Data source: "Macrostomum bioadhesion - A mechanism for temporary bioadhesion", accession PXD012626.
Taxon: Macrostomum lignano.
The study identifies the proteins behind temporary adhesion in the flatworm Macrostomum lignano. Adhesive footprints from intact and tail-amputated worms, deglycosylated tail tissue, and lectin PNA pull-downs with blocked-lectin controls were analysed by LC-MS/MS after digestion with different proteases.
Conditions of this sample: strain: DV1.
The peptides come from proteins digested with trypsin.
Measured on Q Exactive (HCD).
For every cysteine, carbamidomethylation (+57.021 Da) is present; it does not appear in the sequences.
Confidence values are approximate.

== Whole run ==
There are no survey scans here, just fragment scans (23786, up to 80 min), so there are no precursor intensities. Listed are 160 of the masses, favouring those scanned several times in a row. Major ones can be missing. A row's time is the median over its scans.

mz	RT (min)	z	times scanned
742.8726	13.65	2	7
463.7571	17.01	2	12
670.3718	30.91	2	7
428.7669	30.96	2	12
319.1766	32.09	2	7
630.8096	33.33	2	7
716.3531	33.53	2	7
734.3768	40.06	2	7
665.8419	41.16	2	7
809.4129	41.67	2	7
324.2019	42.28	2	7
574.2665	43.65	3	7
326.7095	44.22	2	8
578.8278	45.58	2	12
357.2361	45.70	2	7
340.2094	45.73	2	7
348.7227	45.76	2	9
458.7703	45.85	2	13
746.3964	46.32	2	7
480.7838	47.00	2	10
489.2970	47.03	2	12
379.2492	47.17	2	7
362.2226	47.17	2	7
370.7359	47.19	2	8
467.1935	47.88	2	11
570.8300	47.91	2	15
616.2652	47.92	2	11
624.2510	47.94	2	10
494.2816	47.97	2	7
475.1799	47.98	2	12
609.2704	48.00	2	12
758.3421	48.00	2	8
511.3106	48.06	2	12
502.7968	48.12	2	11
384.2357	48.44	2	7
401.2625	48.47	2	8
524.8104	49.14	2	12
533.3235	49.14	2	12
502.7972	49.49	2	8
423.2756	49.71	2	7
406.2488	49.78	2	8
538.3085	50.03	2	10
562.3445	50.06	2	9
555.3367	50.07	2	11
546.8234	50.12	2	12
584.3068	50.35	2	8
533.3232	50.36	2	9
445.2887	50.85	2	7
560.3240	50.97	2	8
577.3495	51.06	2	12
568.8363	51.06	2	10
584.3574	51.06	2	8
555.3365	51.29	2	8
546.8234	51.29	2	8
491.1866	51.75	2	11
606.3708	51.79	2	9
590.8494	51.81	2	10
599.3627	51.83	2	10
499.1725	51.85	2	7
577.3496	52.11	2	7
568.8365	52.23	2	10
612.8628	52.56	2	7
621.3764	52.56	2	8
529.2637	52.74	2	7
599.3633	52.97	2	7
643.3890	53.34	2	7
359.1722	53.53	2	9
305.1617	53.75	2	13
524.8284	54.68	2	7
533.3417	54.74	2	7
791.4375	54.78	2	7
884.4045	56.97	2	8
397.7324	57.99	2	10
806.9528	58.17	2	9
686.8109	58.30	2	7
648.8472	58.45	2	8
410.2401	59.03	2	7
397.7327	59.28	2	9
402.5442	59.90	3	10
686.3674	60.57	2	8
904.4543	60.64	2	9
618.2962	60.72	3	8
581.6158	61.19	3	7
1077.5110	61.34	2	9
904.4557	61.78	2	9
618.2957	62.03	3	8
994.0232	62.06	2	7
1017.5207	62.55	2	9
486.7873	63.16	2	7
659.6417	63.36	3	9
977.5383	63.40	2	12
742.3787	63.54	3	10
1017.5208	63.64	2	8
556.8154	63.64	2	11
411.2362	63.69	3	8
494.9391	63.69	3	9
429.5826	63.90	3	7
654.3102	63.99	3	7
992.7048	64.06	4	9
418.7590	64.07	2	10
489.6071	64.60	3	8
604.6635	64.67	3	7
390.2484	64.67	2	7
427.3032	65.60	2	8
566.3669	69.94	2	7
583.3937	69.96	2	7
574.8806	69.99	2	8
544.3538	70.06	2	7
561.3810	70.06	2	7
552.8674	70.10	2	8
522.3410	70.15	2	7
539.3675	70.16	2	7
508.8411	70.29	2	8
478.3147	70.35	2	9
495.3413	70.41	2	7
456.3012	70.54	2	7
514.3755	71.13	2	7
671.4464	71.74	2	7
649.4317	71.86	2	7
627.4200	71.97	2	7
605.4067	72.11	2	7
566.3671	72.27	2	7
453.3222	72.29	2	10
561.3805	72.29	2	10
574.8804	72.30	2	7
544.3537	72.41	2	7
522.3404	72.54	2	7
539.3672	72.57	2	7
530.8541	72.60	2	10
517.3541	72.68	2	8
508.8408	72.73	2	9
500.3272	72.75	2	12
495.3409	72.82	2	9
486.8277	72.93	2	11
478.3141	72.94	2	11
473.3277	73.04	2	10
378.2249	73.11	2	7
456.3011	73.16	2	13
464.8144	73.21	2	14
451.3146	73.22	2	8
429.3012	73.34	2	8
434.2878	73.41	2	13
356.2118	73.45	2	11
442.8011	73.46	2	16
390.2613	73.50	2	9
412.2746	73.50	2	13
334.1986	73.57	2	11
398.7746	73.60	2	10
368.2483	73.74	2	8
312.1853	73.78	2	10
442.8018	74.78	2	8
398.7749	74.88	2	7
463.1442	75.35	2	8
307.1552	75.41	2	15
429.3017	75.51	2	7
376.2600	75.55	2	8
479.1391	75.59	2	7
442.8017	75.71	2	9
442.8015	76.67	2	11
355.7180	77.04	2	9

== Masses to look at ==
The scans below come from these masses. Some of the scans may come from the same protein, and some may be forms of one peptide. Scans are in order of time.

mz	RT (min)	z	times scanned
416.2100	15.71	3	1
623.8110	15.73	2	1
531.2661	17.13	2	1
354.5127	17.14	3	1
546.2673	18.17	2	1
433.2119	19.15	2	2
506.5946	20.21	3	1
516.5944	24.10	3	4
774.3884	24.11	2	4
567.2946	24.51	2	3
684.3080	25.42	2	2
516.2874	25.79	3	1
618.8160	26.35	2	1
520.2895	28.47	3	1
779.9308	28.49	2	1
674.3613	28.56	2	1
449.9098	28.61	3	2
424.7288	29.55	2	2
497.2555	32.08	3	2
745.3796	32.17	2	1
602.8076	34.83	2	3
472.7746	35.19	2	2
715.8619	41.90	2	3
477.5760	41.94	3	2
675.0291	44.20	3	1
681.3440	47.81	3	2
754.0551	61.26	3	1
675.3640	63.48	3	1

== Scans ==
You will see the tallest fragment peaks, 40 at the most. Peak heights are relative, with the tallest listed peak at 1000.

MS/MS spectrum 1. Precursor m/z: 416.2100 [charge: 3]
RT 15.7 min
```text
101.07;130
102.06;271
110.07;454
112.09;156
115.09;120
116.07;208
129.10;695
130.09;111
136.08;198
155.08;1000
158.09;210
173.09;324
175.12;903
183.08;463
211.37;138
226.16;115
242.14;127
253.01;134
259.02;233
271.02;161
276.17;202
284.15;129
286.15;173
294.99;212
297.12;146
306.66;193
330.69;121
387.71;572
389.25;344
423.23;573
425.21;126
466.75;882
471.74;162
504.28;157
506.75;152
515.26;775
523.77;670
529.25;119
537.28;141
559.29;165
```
Peak labels: 175.12 -> y1+, 276.17 -> y2+, 389.25 -> y3+, 504.28 -> y4+, 330.69 -> y5++, 387.71 -> y6++, 423.23 -> y7++, 466.75 -> y8++, 523.77 -> y9++, 559.29 -> y10++, 158.09 -> y1-NH3+, 515.26 -> y9-NH3++, 183.08 -> b2-H2O+, 297.12 -> b3-H2O+, 102.06 -> a1+, 173.09 -> a2+, 112.09 -> R-NH3 immonium
Rank 1: EANSANRDLTR (almost certain)
Protein: Uncharacterized protein (BOX15_Mlig010720g2, A0A267EM05)

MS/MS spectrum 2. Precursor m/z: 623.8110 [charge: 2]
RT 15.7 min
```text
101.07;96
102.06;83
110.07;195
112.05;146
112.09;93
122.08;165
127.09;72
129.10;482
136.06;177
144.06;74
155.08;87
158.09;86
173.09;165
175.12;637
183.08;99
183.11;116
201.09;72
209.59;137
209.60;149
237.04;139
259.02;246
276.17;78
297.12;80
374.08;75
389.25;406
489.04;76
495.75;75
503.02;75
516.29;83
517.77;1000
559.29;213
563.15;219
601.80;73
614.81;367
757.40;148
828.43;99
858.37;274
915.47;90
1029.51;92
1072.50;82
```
Same neutral mass as scan 1, in a different charge state and at about the same time. Recurring here: scan 1's y1+, y2+, y3+ and y10++.
Peak labels: 175.12 -> y1+, 276.17 -> y2+, 389.25 -> y3+, 559.29 -> y10++, 201.09 -> b2+, 858.37 -> b8+, 1072.50 -> b10+, 158.09 -> y1-NH3+, 757.40 -> y6-NH3+, 828.43 -> y7-NH3+, 915.47 -> y8-NH3+, 1029.51 -> y9-NH3+, 183.08 -> b2-H2O+, 297.12 -> b3-H2O+, 102.06 -> a1+, 173.09 -> a2+, 614.81 -> precursor-H2O++, 112.09 -> R-NH3 immonium
Rank 1: EANSANRDLTR (almost certain)
Protein: Uncharacterized protein (BOX15_Mlig010720g2, A0A267EM05)

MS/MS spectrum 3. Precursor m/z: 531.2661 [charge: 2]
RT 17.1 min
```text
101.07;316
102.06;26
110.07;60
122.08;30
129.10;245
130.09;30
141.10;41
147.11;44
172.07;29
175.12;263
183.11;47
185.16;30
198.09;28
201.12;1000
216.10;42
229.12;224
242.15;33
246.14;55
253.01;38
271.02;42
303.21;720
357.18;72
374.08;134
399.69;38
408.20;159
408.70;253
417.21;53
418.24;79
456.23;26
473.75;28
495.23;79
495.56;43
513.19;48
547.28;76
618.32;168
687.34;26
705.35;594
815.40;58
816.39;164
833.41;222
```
Peak labels: 175.12 -> y1+, 303.21 -> y2+, 418.24 -> y3+, 547.28 -> y4+, 618.32 -> y5+, 705.35 -> y6+, 833.41 -> y7+, 417.21 -> y7++, 473.75 -> y8++, 229.12 -> b2+, 357.18 -> b3+, 687.34 -> y6-H2O+, 815.40 -> y7-H2O+, 816.39 -> y7-NH3+, 408.20 -> y7-H2O++, 408.70 -> y7-NH3++, 201.12 -> a2+, 198.09 -> int(QS-H2O), 216.10 -> int(QS), 242.15 -> int(LQ), 101.07 -> Q immonium, 102.06 -> E immonium
Rank 1: DLQSAEDKR (almost certain)
Protein: Uncharacterized protein (BOX15_Mlig010720g2, A0A267EM05)

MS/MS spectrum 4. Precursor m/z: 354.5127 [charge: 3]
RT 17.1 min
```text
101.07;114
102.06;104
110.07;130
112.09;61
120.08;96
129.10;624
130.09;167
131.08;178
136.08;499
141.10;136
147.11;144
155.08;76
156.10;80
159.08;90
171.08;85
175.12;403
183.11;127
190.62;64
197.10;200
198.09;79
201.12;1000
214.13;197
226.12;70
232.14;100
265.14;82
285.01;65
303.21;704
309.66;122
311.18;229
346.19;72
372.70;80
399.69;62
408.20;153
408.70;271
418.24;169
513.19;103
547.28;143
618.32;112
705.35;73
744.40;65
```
Same neutral mass as scan 3, at another charge and at about the same time. Recurring here: scan 3's y1+, y2+, y3+, y4+, y5+ and y6+.
Peak labels: 175.12 -> y1+, 303.21 -> y2+, 418.24 -> y3+, 547.28 -> y4+, 618.32 -> y5+, 309.66 -> y5++, 705.35 -> y6+, 265.14 -> y4-H2O++, 408.20 -> y7-H2O++, 408.70 -> y7-NH3++, 201.12 -> a2+, 131.08 -> int(SA-CO), 159.08 -> int(SA), 101.07 -> Q immonium, 102.06 -> E immonium, 112.09 -> R-NH3 immonium
Rank 1: DLQSAEDKR (almost certain)
Protein: Uncharacterized protein (BOX15_Mlig010720g2, A0A267EM05)

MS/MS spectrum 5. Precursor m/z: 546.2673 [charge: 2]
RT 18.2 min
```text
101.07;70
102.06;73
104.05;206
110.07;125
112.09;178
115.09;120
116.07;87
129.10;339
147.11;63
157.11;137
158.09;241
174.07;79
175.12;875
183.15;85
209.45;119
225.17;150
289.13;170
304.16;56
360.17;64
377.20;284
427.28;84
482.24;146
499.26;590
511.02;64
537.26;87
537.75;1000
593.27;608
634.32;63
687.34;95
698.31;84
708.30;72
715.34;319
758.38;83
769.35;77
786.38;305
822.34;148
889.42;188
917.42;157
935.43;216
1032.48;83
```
Peak labels: 175.12 -> y1+, 377.20 -> y3+, 593.27 -> y5+, 708.30 -> y6+, 822.34 -> y7+, 935.43 -> y8+, 499.26 -> b4+, 715.34 -> b6+, 786.38 -> b7+, 917.42 -> b8+, 157.11 -> y1-H2O+, 158.09 -> y1-NH3+, 289.13 -> y2-NH3+, 360.17 -> y3-NH3+, 482.24 -> b4-NH3+, 698.31 -> b6-NH3+, 769.35 -> b7-NH3+, 687.34 -> a6+, 758.38 -> a7+, 889.42 -> a8+, 537.26 -> precursor-H2O++, 537.75 -> precursor-NH3++, 102.06 -> E immonium, 104.05 -> M immonium, 112.09 -> R-NH3 immonium
Rank 1: RLNDSEAMR (almost certain)
Protein: Uncharacterized protein (BOX15_Mlig010720g2, A0A267EM05)

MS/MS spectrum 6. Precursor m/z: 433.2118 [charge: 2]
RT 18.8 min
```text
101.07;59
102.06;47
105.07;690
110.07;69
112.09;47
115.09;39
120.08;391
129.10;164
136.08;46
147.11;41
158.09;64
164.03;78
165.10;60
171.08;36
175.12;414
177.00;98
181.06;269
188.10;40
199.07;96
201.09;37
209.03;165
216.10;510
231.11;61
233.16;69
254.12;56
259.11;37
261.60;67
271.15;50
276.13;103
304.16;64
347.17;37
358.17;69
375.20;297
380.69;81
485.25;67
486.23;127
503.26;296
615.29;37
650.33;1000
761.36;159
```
Peak labels: 175.12 -> y1+, 304.16 -> y2+, 375.20 -> y3+, 503.26 -> y4+, 650.33 -> y5+, 216.10 -> b2+, 158.09 -> y1-NH3+, 358.17 -> y3-NH3+, 485.25 -> y4-H2O+, 486.23 -> y4-NH3+, 761.36 -> y6-NH3+, 380.69 -> y6-H2O++, 199.07 -> b2-NH3+, 188.10 -> a2+, 201.09 -> int(AE), 276.13 -> int(QF), 347.17 -> int(FQA), 101.07 -> Q immonium, 102.06 -> E immonium, 112.09 -> R-NH3 immonium, 120.08 -> F immonium
Rank 1: SQFQAER (almost certain)
Protein: Uncharacterized protein (BOX15_Mlig010720g2, A0A267EM05)

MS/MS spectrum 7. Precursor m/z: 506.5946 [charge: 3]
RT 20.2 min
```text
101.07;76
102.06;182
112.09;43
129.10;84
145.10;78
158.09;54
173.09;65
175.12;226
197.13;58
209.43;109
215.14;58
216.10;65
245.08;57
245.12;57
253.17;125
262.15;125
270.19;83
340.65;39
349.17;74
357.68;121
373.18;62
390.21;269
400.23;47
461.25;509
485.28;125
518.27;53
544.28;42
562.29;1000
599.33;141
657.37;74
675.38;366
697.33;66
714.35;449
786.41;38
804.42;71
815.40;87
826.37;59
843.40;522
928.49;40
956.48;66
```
Peak labels: 175.12 -> y1+, 262.15 -> y2+, 390.21 -> y3+, 461.25 -> y4+, 562.29 -> y5+, 675.38 -> y6+, 804.42 -> y7+, 270.19 -> b2+, 485.28 -> b4+, 599.33 -> b5+, 714.35 -> b6+, 357.68 -> b6++, 843.40 -> b7+, 956.48 -> b8+, 158.09 -> y1-NH3+, 245.12 -> y2-NH3+, 373.18 -> y3-NH3+, 544.28 -> y5-H2O+, 657.37 -> y6-H2O+, 786.41 -> y7-H2O+, 253.17 -> b2-NH3+, 697.33 -> b6-NH3+, 349.17 -> b6-NH3++, 826.37 -> b7-NH3+, 815.40 -> a7+, 928.49 -> a8+, 145.10 -> int(TA-CO), 173.09 -> int(TA), 197.13 -> int(LT-H2O), 215.14 -> int(LT), 216.10 -> int(SQ), 245.08 -> int(DE), 101.07 -> Q immonium, 102.06 -> E immonium, 112.09 -> R-NH3 immonium
Rank 1: LRSQNDELTAQSR (almost certain)
Protein: Uncharacterized protein (BOX15_Mlig010720g2, A0A267EM05)

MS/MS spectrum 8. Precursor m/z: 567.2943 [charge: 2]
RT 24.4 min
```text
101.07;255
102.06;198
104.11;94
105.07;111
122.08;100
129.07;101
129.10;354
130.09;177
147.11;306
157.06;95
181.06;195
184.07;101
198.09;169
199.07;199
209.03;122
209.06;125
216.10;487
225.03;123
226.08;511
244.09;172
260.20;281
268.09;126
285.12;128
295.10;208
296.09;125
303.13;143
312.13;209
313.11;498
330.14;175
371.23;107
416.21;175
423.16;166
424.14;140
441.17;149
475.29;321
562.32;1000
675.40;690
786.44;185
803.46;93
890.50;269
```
Peak labels: 147.11 -> y1+, 260.20 -> y2+, 475.29 -> y4+, 562.32 -> y5+, 675.40 -> y6+, 803.46 -> y7+, 890.50 -> y8+, 244.09 -> b2+, 129.10 -> y1-H2O+, 130.09 -> y1-NH3+, 371.23 -> y3-NH3+, 786.44 -> y7-NH3+, 226.08 -> b2-H2O+, 313.11 -> b3-H2O+, 441.17 -> b4-H2O+, 102.06 -> a1+, 216.10 -> a2+, 303.13 -> a3+, 312.13 -> int(NSQ-H2O), 330.14 -> int(NSQ), 416.21 -> int(SQLS), 101.07 -> Q immonium
Rank 1: ENSQLSSQLK (almost certain)
Protein: Uncharacterized protein (BOX15_Mlig010720g2, A0A267EM05)

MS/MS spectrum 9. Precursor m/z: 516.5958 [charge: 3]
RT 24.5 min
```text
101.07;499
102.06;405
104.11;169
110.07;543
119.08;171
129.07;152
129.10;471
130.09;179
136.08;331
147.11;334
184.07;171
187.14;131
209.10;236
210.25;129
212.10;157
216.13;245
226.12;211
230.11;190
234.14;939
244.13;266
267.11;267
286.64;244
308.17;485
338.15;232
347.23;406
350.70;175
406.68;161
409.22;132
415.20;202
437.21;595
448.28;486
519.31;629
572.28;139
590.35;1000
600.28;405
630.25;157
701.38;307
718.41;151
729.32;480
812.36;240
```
Peak labels: 147.11 -> y1+, 234.14 -> y2+, 347.23 -> y3+, 448.28 -> y4+, 519.31 -> y5+, 590.35 -> y6+, 718.41 -> y7+, 308.17 -> b3+, 437.21 -> b4+, 600.28 -> b5+, 729.32 -> b6+, 129.10 -> y1-H2O+, 130.09 -> y1-NH3+, 216.13 -> y2-H2O+, 701.38 -> y7-NH3+, 350.70 -> y7-H2O++, 812.36 -> b7-H2O+, 406.68 -> b7-H2O++, 409.22 -> a4+, 572.28 -> a5+, 209.10 -> int(AH), 212.10 -> int(TQ-H2O), 226.12 -> int(AAT-H2O), 230.11 -> int(TQ), 244.13 -> int(AAT), 267.11 -> int(HE), 338.15 -> int(AHE), 101.07 -> Q immonium, 102.06 -> E immonium, 110.07 -> H immonium, 136.08 -> Y immonium
Rank 1: VAHEYETQAATLSK (almost certain)
Protein: Uncharacterized protein (BOX15_Mlig010720g2, A0A267EM05)

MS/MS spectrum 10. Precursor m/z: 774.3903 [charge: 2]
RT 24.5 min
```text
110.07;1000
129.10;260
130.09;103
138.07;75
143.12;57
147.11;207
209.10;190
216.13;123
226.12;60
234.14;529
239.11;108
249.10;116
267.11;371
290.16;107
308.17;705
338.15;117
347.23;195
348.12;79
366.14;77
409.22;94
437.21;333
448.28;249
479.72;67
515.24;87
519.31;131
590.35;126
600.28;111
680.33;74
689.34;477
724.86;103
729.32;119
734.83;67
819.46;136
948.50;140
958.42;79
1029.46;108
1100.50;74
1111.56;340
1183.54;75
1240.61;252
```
The same neutral mass as scan 9, in a different charge state and at about the same time. Recurring here: scan 9's b5+, b6+, y1+, y2+, y3+, y4+, y5+ and y6+.
Peak labels: 147.11 -> y1+, 234.14 -> y2+, 347.23 -> y3+, 448.28 -> y4+, 519.31 -> y5+, 590.35 -> y6+, 819.46 -> y8+, 948.50 -> y9+, 1111.56 -> y10+, 1240.61 -> y11+, 689.34 -> y12++, 724.86 -> y13++, 308.17 -> b3+, 437.21 -> b4+, 600.28 -> b5+, 729.32 -> b6+, 958.42 -> b8+, 479.72 -> b8++, 1029.46 -> b9+, 515.24 -> b9++, 1100.50 -> b10+, 129.10 -> y1-H2O+, 130.09 -> y1-NH3+, 216.13 -> y2-H2O+, 680.33 -> y12-H2O++, 290.16 -> b3-H2O+, 1183.54 -> b11-H2O+, 143.12 -> a2+, 409.22 -> a4+, 209.10 -> int(AH), 239.11 -> int(HE-CO), 249.10 -> int(HE-H2O), 267.11 -> int(HE), 338.15 -> int(AHE), 110.07 -> H immonium
Rank 1: VAHEYETQAATLSK (almost certain)
Protein: Uncharacterized protein (BOX15_Mlig010720g2, A0A267EM05)

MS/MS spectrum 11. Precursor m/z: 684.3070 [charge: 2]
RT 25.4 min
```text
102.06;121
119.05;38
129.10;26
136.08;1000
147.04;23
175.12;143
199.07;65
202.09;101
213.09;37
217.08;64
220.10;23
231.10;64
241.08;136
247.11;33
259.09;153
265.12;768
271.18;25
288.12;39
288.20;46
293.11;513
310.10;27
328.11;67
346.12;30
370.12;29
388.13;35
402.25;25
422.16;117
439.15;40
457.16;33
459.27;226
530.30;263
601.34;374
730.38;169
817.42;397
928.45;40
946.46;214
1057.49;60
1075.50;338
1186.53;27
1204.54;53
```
Peak labels: 175.12 -> y1+, 288.20 -> y2+, 402.25 -> y3+, 459.27 -> y4+, 530.30 -> y5+, 601.34 -> y6+, 730.38 -> y7+, 817.42 -> y8+, 946.46 -> y9+, 1075.50 -> y10+, 1204.54 -> y11+, 293.11 -> b2+, 422.16 -> b3+, 271.18 -> y2-NH3+, 928.45 -> y9-H2O+, 1057.49 -> y10-H2O+, 1186.53 -> y11-H2O+, 265.12 -> a2+, 199.07 -> int(ES-H2O), 217.08 -> int(ES), 231.10 -> int(EE-CO), 241.08 -> int(EE-H2O), 259.09 -> int(EE), 288.12 -> int(SEA), 328.11 -> int(EES-H2O), 346.12 -> int(EES), 370.12 -> int(EEE-H2O), 388.13 -> int(EEE), 102.06 -> E immonium, 136.08 -> Y immonium
Rank 1: YEEESEAAGNLR (almost certain)
Protein: Uncharacterized protein (BOX15_Mlig010720g2, A0A267EM05)

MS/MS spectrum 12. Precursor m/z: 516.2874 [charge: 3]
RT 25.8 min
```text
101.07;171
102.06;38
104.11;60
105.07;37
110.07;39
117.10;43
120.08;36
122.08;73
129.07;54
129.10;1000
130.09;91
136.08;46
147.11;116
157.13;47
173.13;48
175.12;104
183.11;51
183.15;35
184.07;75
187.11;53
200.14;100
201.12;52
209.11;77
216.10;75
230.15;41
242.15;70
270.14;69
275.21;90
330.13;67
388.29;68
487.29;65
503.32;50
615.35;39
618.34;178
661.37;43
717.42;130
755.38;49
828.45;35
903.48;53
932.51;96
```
Peak labels: 147.11 -> y1+, 275.21 -> y2+, 388.29 -> y3+, 503.32 -> y4+, 618.34 -> y5+, 717.42 -> y6+, 932.51 -> y8+, 200.14 -> b2+, 487.29 -> b5+, 615.35 -> b6+, 129.10 -> y1-H2O+, 130.09 -> y1-NH3+, 828.45 -> y7-NH3+, 183.11 -> b2-NH3+, 270.14 -> b3-NH3+, 330.13 -> int(VDD), 101.07 -> Q immonium
Rank 1: AKSSLQSQVDDLKK (almost certain)
Protein: Uncharacterized protein (BOX15_Mlig010720g2, A0A267EM05)

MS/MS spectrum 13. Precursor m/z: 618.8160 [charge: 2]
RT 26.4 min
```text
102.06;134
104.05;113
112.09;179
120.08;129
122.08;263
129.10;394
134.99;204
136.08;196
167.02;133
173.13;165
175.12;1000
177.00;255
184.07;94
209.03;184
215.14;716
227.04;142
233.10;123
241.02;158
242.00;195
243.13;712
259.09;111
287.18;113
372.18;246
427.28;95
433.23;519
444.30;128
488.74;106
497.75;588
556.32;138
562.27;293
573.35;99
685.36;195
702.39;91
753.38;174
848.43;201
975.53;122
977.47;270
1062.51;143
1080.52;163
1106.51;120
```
Peak labels: 175.12 -> y1+, 444.30 -> y3+, 573.35 -> y4+, 287.18 -> y4++, 702.39 -> y5+, 433.23 -> y6++, 497.75 -> y7++, 562.27 -> y8++, 243.13 -> b2+, 372.18 -> b3+, 1062.51 -> b8+, 427.28 -> y3-NH3+, 556.32 -> y4-NH3+, 685.36 -> y5-NH3+, 848.43 -> y6-NH3+, 977.47 -> y7-NH3+, 488.74 -> y7-H2O++, 1106.51 -> y8-NH3+, 215.14 -> a2+, 259.09 -> int(EE), 102.06 -> E immonium, 112.09 -> R-NH3 immonium, 136.08 -> Y immonium
Rank 1: LEEYEEIRR (almost certain)
Protein: Uncharacterized protein (BOX15_Mlig010720g2, A0A267EM05)

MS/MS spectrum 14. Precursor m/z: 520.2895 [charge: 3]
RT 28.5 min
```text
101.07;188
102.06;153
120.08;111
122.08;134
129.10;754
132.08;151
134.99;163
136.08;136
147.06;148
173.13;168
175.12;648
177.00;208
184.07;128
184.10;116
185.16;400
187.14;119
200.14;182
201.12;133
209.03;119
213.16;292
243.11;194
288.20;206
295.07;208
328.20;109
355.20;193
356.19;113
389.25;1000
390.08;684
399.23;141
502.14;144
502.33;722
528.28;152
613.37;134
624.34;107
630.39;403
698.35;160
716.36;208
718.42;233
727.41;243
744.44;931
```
Peak labels: 175.12 -> y1+, 288.20 -> y2+, 389.25 -> y3+, 502.33 -> y4+, 630.39 -> y5+, 744.44 -> y6+, 200.14 -> b2+, 328.20 -> b3+, 399.23 -> b4+, 528.28 -> b5+, 716.36 -> b7+, 613.37 -> y5-NH3+, 727.41 -> y6-NH3+, 698.35 -> b7-H2O+, 173.13 -> int(TV-CO), 201.12 -> int(TV), 243.11 -> int(NQ), 356.19 -> int(NQL), 101.07 -> Q immonium, 102.06 -> E immonium
Rank 1: AKQAESTVNQLTIR (almost certain)
Protein: Uncharacterized protein (BOX15_Mlig010720g2, A0A267EM05)

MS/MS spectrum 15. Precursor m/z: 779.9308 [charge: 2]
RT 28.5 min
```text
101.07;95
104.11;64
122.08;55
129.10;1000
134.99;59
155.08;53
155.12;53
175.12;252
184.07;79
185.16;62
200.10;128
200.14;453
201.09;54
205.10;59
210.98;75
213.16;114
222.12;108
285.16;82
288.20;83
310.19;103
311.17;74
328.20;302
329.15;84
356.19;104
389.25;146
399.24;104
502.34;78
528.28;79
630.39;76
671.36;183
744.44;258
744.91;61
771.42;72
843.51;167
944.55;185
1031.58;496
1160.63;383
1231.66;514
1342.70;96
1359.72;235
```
Same neutral mass as scan 14, at another charge and at about the same time. The peaks in common include scan 14's b4+, b5+, y1+, y2+, y3+, y4+, y5+ and y6+.
Peak labels: 175.12 -> y1+, 288.20 -> y2+, 389.25 -> y3+, 502.34 -> y4+, 630.39 -> y5+, 744.44 -> y6+, 843.51 -> y7+, 944.55 -> y8+, 1031.58 -> y9+, 1160.63 -> y10+, 1231.66 -> y11+, 1359.72 -> y12+, 200.14 -> b2+, 328.20 -> b3+, 399.24 -> b4+, 528.28 -> b5+, 1342.70 -> y12-NH3+, 671.36 -> y12-H2O++, 310.19 -> b3-H2O+, 311.17 -> b3-NH3+, 771.42 -> precursor-NH3++, 200.10 -> int(QA), 201.09 -> int(AE), 329.15 -> int(QAE), 356.19 -> int(NQL), 101.07 -> Q immonium
Rank 1: AKQAESTVNQLTIR (almost certain)
Protein: Uncharacterized protein (BOX15_Mlig010720g2, A0A267EM05)

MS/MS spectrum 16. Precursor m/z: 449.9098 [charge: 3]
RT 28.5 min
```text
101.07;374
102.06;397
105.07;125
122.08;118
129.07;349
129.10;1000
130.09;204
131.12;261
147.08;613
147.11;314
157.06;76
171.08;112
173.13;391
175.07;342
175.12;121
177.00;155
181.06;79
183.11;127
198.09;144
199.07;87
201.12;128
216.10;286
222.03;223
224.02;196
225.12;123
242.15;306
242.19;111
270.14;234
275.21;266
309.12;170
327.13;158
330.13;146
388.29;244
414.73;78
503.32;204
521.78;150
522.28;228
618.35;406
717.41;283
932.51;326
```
Compared with scan 12, this peptide measures about 199.13 Da lighter. The peaks in common include scan 12's y1+, y2+, y3+, y4+, y5+, y6+ and y8+.
Peak labels: 147.11 -> y1+, 275.21 -> y2+, 388.29 -> y3+, 503.32 -> y4+, 618.35 -> y5+, 717.41 -> y6+, 932.51 -> y8+, 175.07 -> b2+, 129.10 -> y1-H2O+, 130.09 -> y1-NH3+, 414.73 -> y7-NH3++, 521.78 -> y9-H2O++, 522.28 -> y9-NH3++, 157.06 -> b2-H2O+, 270.14 -> b3-H2O+, 147.08 -> a2+, 173.13 -> int(SL-CO), 183.11 -> int(SL-H2O), 198.09 -> int(QS-H2O), 201.12 -> int(SL), 216.10 -> int(QS), 242.15 -> int(LQ), 242.19 -> int(LK), 330.13 -> int(VDD), 101.07 -> Q immonium
Rank 1: SSLQSQVDDLKK (almost certain)
Protein: Uncharacterized protein (BOX15_Mlig010720g2, A0A267EM05)

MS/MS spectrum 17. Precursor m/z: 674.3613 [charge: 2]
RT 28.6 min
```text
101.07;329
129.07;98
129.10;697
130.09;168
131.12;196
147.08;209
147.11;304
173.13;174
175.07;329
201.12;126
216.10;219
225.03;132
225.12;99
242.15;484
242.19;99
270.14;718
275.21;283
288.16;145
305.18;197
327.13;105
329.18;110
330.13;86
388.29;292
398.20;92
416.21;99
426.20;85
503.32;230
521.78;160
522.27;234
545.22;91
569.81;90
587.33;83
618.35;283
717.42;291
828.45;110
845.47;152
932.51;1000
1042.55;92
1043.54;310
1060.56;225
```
Same neutral mass as scan 16, in a different charge state and at about the same time. Recurring here: scan 16's b2+, y1+, y2+, y3+, y4+, y5+, y6+ and y8+.
Peak labels: 147.11 -> y1+, 275.21 -> y2+, 388.29 -> y3+, 503.32 -> y4+, 618.35 -> y5+, 717.42 -> y6+, 845.47 -> y7+, 932.51 -> y8+, 1060.56 -> y9+, 587.33 -> y10++, 175.07 -> b2+, 288.16 -> b3+, 416.21 -> b4+, 129.10 -> y1-H2O+, 130.09 -> y1-NH3+, 828.45 -> y7-NH3+, 1042.55 -> y9-H2O+, 1043.54 -> y9-NH3+, 521.78 -> y9-H2O++, 522.27 -> y9-NH3++, 270.14 -> b3-H2O+, 398.20 -> b4-H2O+, 147.08 -> a2+, 173.13 -> int(SL-CO), 201.12 -> int(SL), 216.10 -> int(QS), 242.15 -> int(LQ), 242.19 -> int(LK), 329.18 -> int(SLQ), 330.13 -> int(VDD), 101.07 -> Q immonium
Rank 1: SSLQSQVDDLKK (almost certain)
Protein: Uncharacterized protein (BOX15_Mlig010720g2, A0A267EM05)

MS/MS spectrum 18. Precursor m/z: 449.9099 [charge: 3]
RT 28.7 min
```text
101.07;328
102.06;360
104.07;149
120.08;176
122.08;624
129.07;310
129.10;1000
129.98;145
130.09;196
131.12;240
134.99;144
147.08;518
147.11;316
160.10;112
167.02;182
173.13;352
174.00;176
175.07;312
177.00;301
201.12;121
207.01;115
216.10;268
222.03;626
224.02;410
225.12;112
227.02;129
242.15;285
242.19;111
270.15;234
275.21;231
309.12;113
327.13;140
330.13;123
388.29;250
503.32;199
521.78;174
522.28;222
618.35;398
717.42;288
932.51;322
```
The same neutral mass as scan 17, at another charge and at about the same time. The peaks in common include scan 17's b2+, y1+, y2+, y3+, y4+, y5+, y6+ and y8+.
Peak labels: 147.11 -> y1+, 275.21 -> y2+, 388.29 -> y3+, 503.32 -> y4+, 618.35 -> y5+, 717.42 -> y6+, 932.51 -> y8+, 175.07 -> b2+, 129.10 -> y1-H2O+, 130.09 -> y1-NH3+, 521.78 -> y9-H2O++, 522.28 -> y9-NH3++, 270.15 -> b3-H2O+, 147.08 -> a2+, 330.13 -> int(VDD), 101.07 -> Q immonium
Rank 1: SSLQSQVDDLKK (almost certain)
Protein: Uncharacterized protein (BOX15_Mlig010720g2, A0A267EM05)

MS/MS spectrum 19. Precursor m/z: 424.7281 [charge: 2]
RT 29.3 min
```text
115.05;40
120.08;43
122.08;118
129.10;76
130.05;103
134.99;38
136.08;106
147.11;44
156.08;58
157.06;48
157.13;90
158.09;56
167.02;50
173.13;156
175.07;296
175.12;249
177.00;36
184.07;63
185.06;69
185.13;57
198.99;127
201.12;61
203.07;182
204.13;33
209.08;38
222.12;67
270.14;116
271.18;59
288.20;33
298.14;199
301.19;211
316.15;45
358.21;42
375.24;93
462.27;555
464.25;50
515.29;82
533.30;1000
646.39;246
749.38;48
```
Peak labels: 175.12 -> y1+, 288.20 -> y2+, 375.24 -> y3+, 462.27 -> y4+, 533.30 -> y5+, 646.39 -> y6+, 203.07 -> b2+, 316.15 -> b3+, 158.09 -> y1-NH3+, 271.18 -> y2-NH3+, 358.21 -> y3-NH3+, 515.29 -> y5-H2O+, 185.06 -> b2-H2O+, 298.14 -> b3-H2O+, 175.07 -> a2+, 157.13 -> int(LA-CO), 173.13 -> int(SL-CO), 185.13 -> int(LA), 201.12 -> int(SL)
Rank 1: DSLASSLR (almost certain)
Protein: Uncharacterized protein (BOX15_Mlig010720g2, A0A267EM05)

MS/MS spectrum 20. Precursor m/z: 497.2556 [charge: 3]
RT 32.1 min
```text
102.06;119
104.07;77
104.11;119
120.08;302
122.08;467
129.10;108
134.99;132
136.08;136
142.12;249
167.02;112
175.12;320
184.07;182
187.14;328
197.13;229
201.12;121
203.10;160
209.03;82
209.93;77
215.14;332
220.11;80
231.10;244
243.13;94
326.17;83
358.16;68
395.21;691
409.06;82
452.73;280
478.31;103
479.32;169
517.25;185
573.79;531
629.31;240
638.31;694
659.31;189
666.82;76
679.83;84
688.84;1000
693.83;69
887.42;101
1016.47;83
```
Peak labels: 175.12 -> y1+, 395.21 -> y6++, 452.73 -> y7++, 517.25 -> y8++, 573.79 -> y9++, 638.31 -> y10++, 688.84 -> y11++, 215.14 -> b2+, 659.31 -> y5-NH3+, 887.42 -> y7-NH3+, 1016.47 -> y8-NH3+, 629.31 -> y10-H2O++, 679.83 -> y11-H2O++, 197.13 -> b2-H2O+, 326.17 -> b3-H2O+, 187.14 -> a2+, 201.12 -> int(IS), 203.10 -> int(TE-CO), 231.10 -> int(TE), 243.13 -> int(EL), 358.16 -> int(LED), 102.06 -> E immonium
Rank 1: ITELEDISERER (almost certain)
Protein: Uncharacterized protein (BOX15_Mlig010720g2, A0A267EM05)

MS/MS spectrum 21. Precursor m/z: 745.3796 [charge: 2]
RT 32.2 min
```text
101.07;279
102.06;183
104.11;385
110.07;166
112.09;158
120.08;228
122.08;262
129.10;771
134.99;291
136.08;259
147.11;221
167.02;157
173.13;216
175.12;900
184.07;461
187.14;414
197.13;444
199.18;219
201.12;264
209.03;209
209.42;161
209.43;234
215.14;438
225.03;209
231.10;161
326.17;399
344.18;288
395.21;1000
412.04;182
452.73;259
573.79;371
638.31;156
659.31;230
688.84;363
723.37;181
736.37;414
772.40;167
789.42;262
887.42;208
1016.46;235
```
The same neutral mass as scan 20, in a different charge state and at about the same time. Shared peaks include that scan's b2+, y1+, y6++, y7++, y9++, y10++ and y11++.
Peak labels: 175.12 -> y1+, 789.42 -> y6+, 395.21 -> y6++, 452.73 -> y7++, 573.79 -> y9++, 638.31 -> y10++, 688.84 -> y11++, 215.14 -> b2+, 344.18 -> b3+, 659.31 -> y5-NH3+, 772.40 -> y6-NH3+, 887.42 -> y7-NH3+, 1016.46 -> y8-NH3+, 197.13 -> b2-H2O+, 326.17 -> b3-H2O+, 187.14 -> a2+, 736.37 -> precursor-H2O++, 173.13 -> int(IS-CO), 201.12 -> int(IS), 231.10 -> int(TE), 102.06 -> E immonium, 112.09 -> R-NH3 immonium
Rank 1: ITELEDISERER (almost certain)
Protein: Uncharacterized protein (BOX15_Mlig010720g2, A0A267EM05)

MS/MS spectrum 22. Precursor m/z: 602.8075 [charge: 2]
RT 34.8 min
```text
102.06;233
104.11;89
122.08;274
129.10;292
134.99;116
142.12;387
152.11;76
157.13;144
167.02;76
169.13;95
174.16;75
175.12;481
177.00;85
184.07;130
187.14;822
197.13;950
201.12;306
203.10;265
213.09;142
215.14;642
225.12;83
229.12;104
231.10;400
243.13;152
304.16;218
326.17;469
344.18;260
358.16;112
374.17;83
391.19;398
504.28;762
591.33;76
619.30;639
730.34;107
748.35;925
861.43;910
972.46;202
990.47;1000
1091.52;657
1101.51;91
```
Compared with scan 21, the neutral mass is about 285.14 Da lighter. Shared peaks include that scan's b2+, b3+ and y1+. Moved by the same mass: that scan's y6+ to 504.28 (y4+ here).
Peak labels: 175.12 -> y1+, 304.16 -> y2+, 391.19 -> y3+, 504.28 -> y4+, 619.30 -> y5+, 748.35 -> y6+, 861.43 -> y7+, 990.47 -> y8+, 1091.52 -> y9+, 215.14 -> b2+, 344.18 -> b3+, 374.17 -> y3-NH3+, 730.34 -> y6-H2O+, 972.46 -> y8-H2O+, 197.13 -> b2-H2O+, 326.17 -> b3-H2O+, 187.14 -> a2+, 201.12 -> int(IS), 203.10 -> int(TE-CO), 213.09 -> int(TE-H2O), 225.12 -> int(EL-H2O), 229.12 -> int(DI), 231.10 -> int(TE), 243.13 -> int(EL), 358.16 -> int(LED), 102.06 -> E immonium
Rank 1: ITELEDISER (almost certain)
Protein: Uncharacterized protein (BOX15_Mlig010720g2, A0A267EM05)

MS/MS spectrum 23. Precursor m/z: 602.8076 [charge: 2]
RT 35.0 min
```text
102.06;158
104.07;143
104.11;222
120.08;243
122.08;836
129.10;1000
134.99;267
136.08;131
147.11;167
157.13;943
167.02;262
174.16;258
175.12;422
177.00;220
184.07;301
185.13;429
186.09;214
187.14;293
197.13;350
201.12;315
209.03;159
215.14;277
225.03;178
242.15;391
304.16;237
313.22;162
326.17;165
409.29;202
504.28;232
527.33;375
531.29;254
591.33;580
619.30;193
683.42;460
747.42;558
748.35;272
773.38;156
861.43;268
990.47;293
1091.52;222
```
Same precursor as scan 22 and at about the same time. The peaks in common include that scan's y1+, y2+, y4+, y5+, y6+, y7+, y8+ and y9+.
Peak labels: 175.12 -> y1+, 304.16 -> y2+, 504.28 -> y4+, 619.30 -> y5+, 748.35 -> y6+, 861.43 -> y7+, 990.47 -> y8+, 1091.52 -> y9+, 215.14 -> b2+, 197.13 -> b2-H2O+, 326.17 -> b3-H2O+, 187.14 -> a2+, 102.06 -> E immonium
Rank 1: ITELEDISER (almost certain)
Protein: Uncharacterized protein (BOX15_Mlig010720g2, A0A267EM05)

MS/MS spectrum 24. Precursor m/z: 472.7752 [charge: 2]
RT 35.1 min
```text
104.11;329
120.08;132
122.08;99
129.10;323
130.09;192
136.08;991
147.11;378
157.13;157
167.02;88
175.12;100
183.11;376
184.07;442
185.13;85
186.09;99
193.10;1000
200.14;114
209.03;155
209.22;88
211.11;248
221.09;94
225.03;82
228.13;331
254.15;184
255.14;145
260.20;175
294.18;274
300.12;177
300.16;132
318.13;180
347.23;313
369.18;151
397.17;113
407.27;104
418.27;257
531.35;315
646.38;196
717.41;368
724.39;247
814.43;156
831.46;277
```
Peak labels: 147.11 -> y1+, 260.20 -> y2+, 347.23 -> y3+, 418.27 -> y4+, 531.35 -> y5+, 646.38 -> y6+, 717.41 -> y7+, 831.46 -> y8+, 228.13 -> b2+, 129.10 -> y1-H2O+, 130.09 -> y1-NH3+, 814.43 -> y8-NH3+, 211.11 -> b2-NH3+, 397.17 -> b4-NH3+, 200.14 -> a2+, 300.16 -> int(ADL)
Rank 1: LNADLASLK (almost certain)
Protein: Uncharacterized protein (BOX15_Mlig010720g2, A0A267EM05)

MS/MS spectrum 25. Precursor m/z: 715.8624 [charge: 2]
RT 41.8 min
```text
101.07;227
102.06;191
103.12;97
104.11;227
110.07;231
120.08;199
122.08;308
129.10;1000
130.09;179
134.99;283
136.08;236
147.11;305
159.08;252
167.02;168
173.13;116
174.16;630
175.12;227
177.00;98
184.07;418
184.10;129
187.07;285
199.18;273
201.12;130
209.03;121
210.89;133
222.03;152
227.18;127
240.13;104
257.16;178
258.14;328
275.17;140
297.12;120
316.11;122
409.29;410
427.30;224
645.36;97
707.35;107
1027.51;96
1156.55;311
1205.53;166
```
Peak labels: 147.11 -> y1+, 275.17 -> y2+, 187.07 -> b2+, 316.11 -> b3+, 1027.51 -> b9+, 1156.55 -> b10+, 129.10 -> y1-H2O+, 130.09 -> y1-NH3+, 257.16 -> y2-H2O+, 258.14 -> y2-NH3+, 159.08 -> a2+, 707.35 -> precursor-NH3++, 101.07 -> Q immonium, 102.06 -> E immonium
Rank 1: DAEEALRELEQK (highly likely)
Protein: Uncharacterized protein (BOX15_Mlig010720g2, A0A267EM05)

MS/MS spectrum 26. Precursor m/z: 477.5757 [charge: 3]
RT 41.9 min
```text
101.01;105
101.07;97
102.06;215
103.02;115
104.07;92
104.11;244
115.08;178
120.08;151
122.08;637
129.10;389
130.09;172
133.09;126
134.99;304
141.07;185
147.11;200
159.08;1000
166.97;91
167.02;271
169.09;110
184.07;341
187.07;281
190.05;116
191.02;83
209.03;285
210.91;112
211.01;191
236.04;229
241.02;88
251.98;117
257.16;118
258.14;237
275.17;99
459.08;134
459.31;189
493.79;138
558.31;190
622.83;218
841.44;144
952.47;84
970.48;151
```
The same neutral mass as scan 25, in a different charge state and at about the same time. The peaks in common include that scan's b2+, y1+ and y2+.
Peak labels: 147.11 -> y1+, 275.17 -> y2+, 493.79 -> y8++, 558.31 -> y9++, 622.83 -> y10++, 187.07 -> b2+, 129.10 -> y1-H2O+, 130.09 -> y1-NH3+, 257.16 -> y2-H2O+, 258.14 -> y2-NH3+, 159.08 -> a2+, 101.07 -> Q immonium, 102.06 -> E immonium
Rank 1: DAEEALRELEQK (highly likely)
Protein: Uncharacterized protein (BOX15_Mlig010720g2, A0A267EM05)

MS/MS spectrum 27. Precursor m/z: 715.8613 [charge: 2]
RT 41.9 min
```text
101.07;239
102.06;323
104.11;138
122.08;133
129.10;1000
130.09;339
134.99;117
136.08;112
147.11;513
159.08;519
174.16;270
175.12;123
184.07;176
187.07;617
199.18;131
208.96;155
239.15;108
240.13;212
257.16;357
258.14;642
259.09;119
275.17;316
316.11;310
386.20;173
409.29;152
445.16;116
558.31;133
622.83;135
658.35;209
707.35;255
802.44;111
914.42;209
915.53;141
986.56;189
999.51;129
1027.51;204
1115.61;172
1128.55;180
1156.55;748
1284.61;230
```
The same precursor as scan 25 and at about the same time. Shared peaks include scan 25's b2+, b3+, b9+, b10+, y1+ and y2+.
Peak labels: 147.11 -> y1+, 275.17 -> y2+, 802.44 -> y6+, 915.53 -> y7+, 986.56 -> y8+, 1115.61 -> y9+, 558.31 -> y9++, 622.83 -> y10++, 658.35 -> y11++, 187.07 -> b2+, 316.11 -> b3+, 445.16 -> b4+, 914.42 -> b8+, 1027.51 -> b9+, 1156.55 -> b10+, 1284.61 -> b11+, 129.10 -> y1-H2O+, 130.09 -> y1-NH3+, 257.16 -> y2-H2O+, 258.14 -> y2-NH3+, 386.20 -> y3-H2O+, 159.08 -> a2+, 999.51 -> a9+, 1128.55 -> a10+, 707.35 -> precursor-NH3++, 259.09 -> int(EE), 101.07 -> Q immonium, 102.06 -> E immonium
Rank 1: DAEEALRELEQK (almost certain)
Protein: Uncharacterized protein (BOX15_Mlig010720g2, A0A267EM05)

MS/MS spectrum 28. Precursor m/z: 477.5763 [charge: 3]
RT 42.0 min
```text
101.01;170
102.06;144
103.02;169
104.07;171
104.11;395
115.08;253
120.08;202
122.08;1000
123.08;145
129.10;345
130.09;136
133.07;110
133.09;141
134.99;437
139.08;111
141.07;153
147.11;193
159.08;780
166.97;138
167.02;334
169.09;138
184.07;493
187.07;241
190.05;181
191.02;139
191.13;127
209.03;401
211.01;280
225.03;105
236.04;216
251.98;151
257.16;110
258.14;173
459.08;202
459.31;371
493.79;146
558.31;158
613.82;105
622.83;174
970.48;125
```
Same neutral mass as scan 27, in a different charge state and at about the same time. Recurring here: that scan's b2+, y1+, y9++ and y10++.
Peak labels: 147.11 -> y1+, 493.79 -> y8++, 558.31 -> y9++, 622.83 -> y10++, 187.07 -> b2+, 129.10 -> y1-H2O+, 130.09 -> y1-NH3+, 257.16 -> y2-H2O+, 258.14 -> y2-NH3+, 613.82 -> y10-H2O++, 159.08 -> a2+, 102.06 -> E immonium
Rank 1: DAEEALRELEQK (highly likely)
Protein: Uncharacterized protein (BOX15_Mlig010720g2, A0A267EM05)

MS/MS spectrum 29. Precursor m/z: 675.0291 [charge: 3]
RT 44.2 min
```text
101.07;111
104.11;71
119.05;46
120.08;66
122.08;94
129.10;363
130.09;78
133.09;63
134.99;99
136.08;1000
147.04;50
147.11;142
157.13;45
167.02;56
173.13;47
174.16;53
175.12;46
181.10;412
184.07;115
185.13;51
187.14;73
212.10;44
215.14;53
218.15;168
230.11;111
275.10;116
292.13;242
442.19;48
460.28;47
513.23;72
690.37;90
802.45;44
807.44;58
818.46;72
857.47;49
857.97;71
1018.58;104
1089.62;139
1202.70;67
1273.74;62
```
Peak labels: 147.11 -> y1+, 218.15 -> y2+, 460.28 -> y4+, 690.37 -> y6+, 818.46 -> y7+, 1018.58 -> y9+, 1089.62 -> y10+, 1202.70 -> y11+, 1273.74 -> y12+, 802.45 -> y15++, 292.13 -> b2+, 129.10 -> y1-H2O+, 130.09 -> y1-NH3+, 857.47 -> y16-H2O++, 857.97 -> y16-NH3++, 275.10 -> b2-NH3+, 157.13 -> int(AL-CO), 185.13 -> int(AL), 212.10 -> int(QT-H2O), 230.11 -> int(QT), 101.07 -> Q immonium, 136.08 -> Y immonium
Rank 1: YQQTTQALASLKTELEAK (almost certain)
Protein: Uncharacterized protein (BOX15_Mlig010720g2, A0A267EM05)

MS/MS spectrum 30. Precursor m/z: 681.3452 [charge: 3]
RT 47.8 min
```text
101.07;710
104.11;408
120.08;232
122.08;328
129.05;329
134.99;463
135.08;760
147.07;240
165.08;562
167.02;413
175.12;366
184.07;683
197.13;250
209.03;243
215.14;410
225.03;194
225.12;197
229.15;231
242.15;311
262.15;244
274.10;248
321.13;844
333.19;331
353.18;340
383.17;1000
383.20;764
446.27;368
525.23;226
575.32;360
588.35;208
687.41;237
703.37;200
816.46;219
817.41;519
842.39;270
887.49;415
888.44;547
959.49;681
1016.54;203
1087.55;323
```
Peak labels: 175.12 -> y1+, 262.15 -> y2+, 333.19 -> y3+, 446.27 -> y4+, 575.32 -> y5+, 703.37 -> y6+, 817.41 -> y7+, 959.49 -> y9+, 1087.55 -> y10+, 842.39 -> b8+, 225.12 -> b2-H2O+, 353.18 -> b3-H2O+, 525.23 -> b5-H2O+, 215.14 -> a2+, 101.07 -> Q immonium
Rank 1: ELQGDIDALQAANQELASR (almost certain)
Protein: Uncharacterized protein (BOX15_Mlig010720g2, A0A267EM05)

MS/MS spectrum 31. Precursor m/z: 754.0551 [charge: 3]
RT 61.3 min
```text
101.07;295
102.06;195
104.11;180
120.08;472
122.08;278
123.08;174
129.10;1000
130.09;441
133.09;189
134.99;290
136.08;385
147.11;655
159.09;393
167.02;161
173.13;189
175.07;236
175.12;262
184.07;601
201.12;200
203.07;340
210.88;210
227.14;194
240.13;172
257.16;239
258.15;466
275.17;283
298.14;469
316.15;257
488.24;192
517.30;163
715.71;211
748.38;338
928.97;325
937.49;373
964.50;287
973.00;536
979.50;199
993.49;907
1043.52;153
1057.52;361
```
Against scan 27, the neutral mass is about 829.44 Da heavier. Shared peaks include scan 27's y1+ and y2+. Shifted by that mass, divided by the ion's charge: scan 27's y9++ to 973.00 (y17++ here).
Peak labels: 147.11 -> y1+, 275.17 -> y2+, 517.30 -> y4+, 937.49 -> y16++, 973.00 -> y17++, 715.71 -> y19+++, 203.07 -> b2+, 316.15 -> b3+, 928.97 -> b17++, 993.49 -> b18++, 1057.52 -> b19++, 129.10 -> y1-H2O+, 130.09 -> y1-NH3+, 257.16 -> y2-H2O+, 258.15 -> y2-NH3+, 964.50 -> y17-NH3++, 298.14 -> b3-H2O+, 175.07 -> a2+, 748.38 -> precursor-NH3+++, 173.13 -> int(SL-CO), 201.12 -> int(SL), 101.07 -> Q immonium, 102.06 -> E immonium
Rank 1: DSLASSLRDAEEALRELEQK (highly likely)
Protein: Uncharacterized protein (BOX15_Mlig010720g2, A0A267EM05)

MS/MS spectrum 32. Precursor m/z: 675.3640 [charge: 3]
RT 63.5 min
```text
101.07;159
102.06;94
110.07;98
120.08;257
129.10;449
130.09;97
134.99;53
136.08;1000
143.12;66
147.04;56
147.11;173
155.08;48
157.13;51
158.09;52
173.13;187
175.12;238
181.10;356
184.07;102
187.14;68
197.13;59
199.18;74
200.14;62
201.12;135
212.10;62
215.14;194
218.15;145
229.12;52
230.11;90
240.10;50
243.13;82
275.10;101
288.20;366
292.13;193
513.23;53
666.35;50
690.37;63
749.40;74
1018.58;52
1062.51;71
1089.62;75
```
Peak labels: 147.11 -> y1+, 218.15 -> y2+, 690.37 -> y6+, 1018.58 -> y9+, 1089.62 -> y10+, 292.13 -> b2+, 129.10 -> y1-H2O+, 130.09 -> y1-NH3+, 200.14 -> y2-H2O+, 201.12 -> y2-NH3+, 275.10 -> b2-NH3+, 101.07 -> Q immonium, 102.06 -> E immonium, 136.08 -> Y immonium
Rank 1: YQQTTQALASLKTELEAK at M+1 (highly likely)
Protein: Uncharacterized protein (BOX15_Mlig010720g2, A0A267EM05)

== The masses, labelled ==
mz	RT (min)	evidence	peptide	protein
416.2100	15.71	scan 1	EANSANRDLTR	Uncharacterized protein (A0A267EM05)
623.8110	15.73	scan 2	EANSANRDLTR	Uncharacterized protein (A0A267EM05)
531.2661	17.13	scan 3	DLQSAEDKR	Uncharacterized protein (A0A267EM05)
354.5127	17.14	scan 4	DLQSAEDKR	Uncharacterized protein (A0A267EM05)
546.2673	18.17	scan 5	RLNDSEAMR	Uncharacterized protein (A0A267EM05)
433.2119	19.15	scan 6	SQFQAER	Uncharacterized protein (A0A267EM05)
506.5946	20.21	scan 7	LRSQNDELTAQSR	Uncharacterized protein (A0A267EM05)
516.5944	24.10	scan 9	VAHEYETQAATLSK	Uncharacterized protein (A0A267EM05)
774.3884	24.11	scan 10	VAHEYETQAATLSK	Uncharacterized protein (A0A267EM05)
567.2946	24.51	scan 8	ENSQLSSQLK	Uncharacterized protein (A0A267EM05)
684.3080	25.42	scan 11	YEEESEAAGNLR	Uncharacterized protein (A0A267EM05)
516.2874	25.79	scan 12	AKSSLQSQVDDLKK	Uncharacterized protein (A0A267EM05)
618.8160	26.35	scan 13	LEEYEEIRR	Uncharacterized protein (A0A267EM05)
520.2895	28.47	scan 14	AKQAESTVNQLTIR	Uncharacterized protein (A0A267EM05)
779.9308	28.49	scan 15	AKQAESTVNQLTIR	Uncharacterized protein (A0A267EM05)
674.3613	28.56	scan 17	SSLQSQVDDLKK	Uncharacterized protein (A0A267EM05)
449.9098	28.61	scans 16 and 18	SSLQSQVDDLKK	Uncharacterized protein (A0A267EM05)
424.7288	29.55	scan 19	DSLASSLR	Uncharacterized protein (A0A267EM05)
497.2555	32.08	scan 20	ITELEDISERER	Uncharacterized protein (A0A267EM05)
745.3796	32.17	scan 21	ITELEDISERER	Uncharacterized protein (A0A267EM05)
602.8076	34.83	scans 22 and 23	ITELEDISER	Uncharacterized protein (A0A267EM05)
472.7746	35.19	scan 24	LNADLASLK	Uncharacterized protein (A0A267EM05)
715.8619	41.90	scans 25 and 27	DAEEALRELEQK	Uncharacterized protein (A0A267EM05)
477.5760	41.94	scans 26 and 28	DAEEALRELEQK	Uncharacterized protein (A0A267EM05)
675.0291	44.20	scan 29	YQQTTQALASLKTELEAK	Uncharacterized protein (A0A267EM05)
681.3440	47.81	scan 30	ELQGDIDALQAANQELASR	Uncharacterized protein (A0A267EM05)
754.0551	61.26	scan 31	DSLASSLRDAEEALRELEQK	Uncharacterized protein (A0A267EM05)
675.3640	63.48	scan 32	YQQTTQALASLKTELEAK at M+1	Uncharacterized protein (A0A267EM05)

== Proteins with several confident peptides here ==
- Scans 1, 2, 3, 4, 5, 6, 7, 8, 9, 10, 11, 12, 13, 14, 15, 16, 17, 18, 19, 20, 21, 22, 23, 24, 25, 26, 27, 28, 29, 30, 31 and 32: 20 peptides of Uncharacterized protein (BOX15_Mlig010720g2, A0A267EM05). These scans cover residues 202-214, 233-260, 290-301, 307-315, 326-334, 340-351, 370-402, 430-438 and 444-518 of its 894 residues.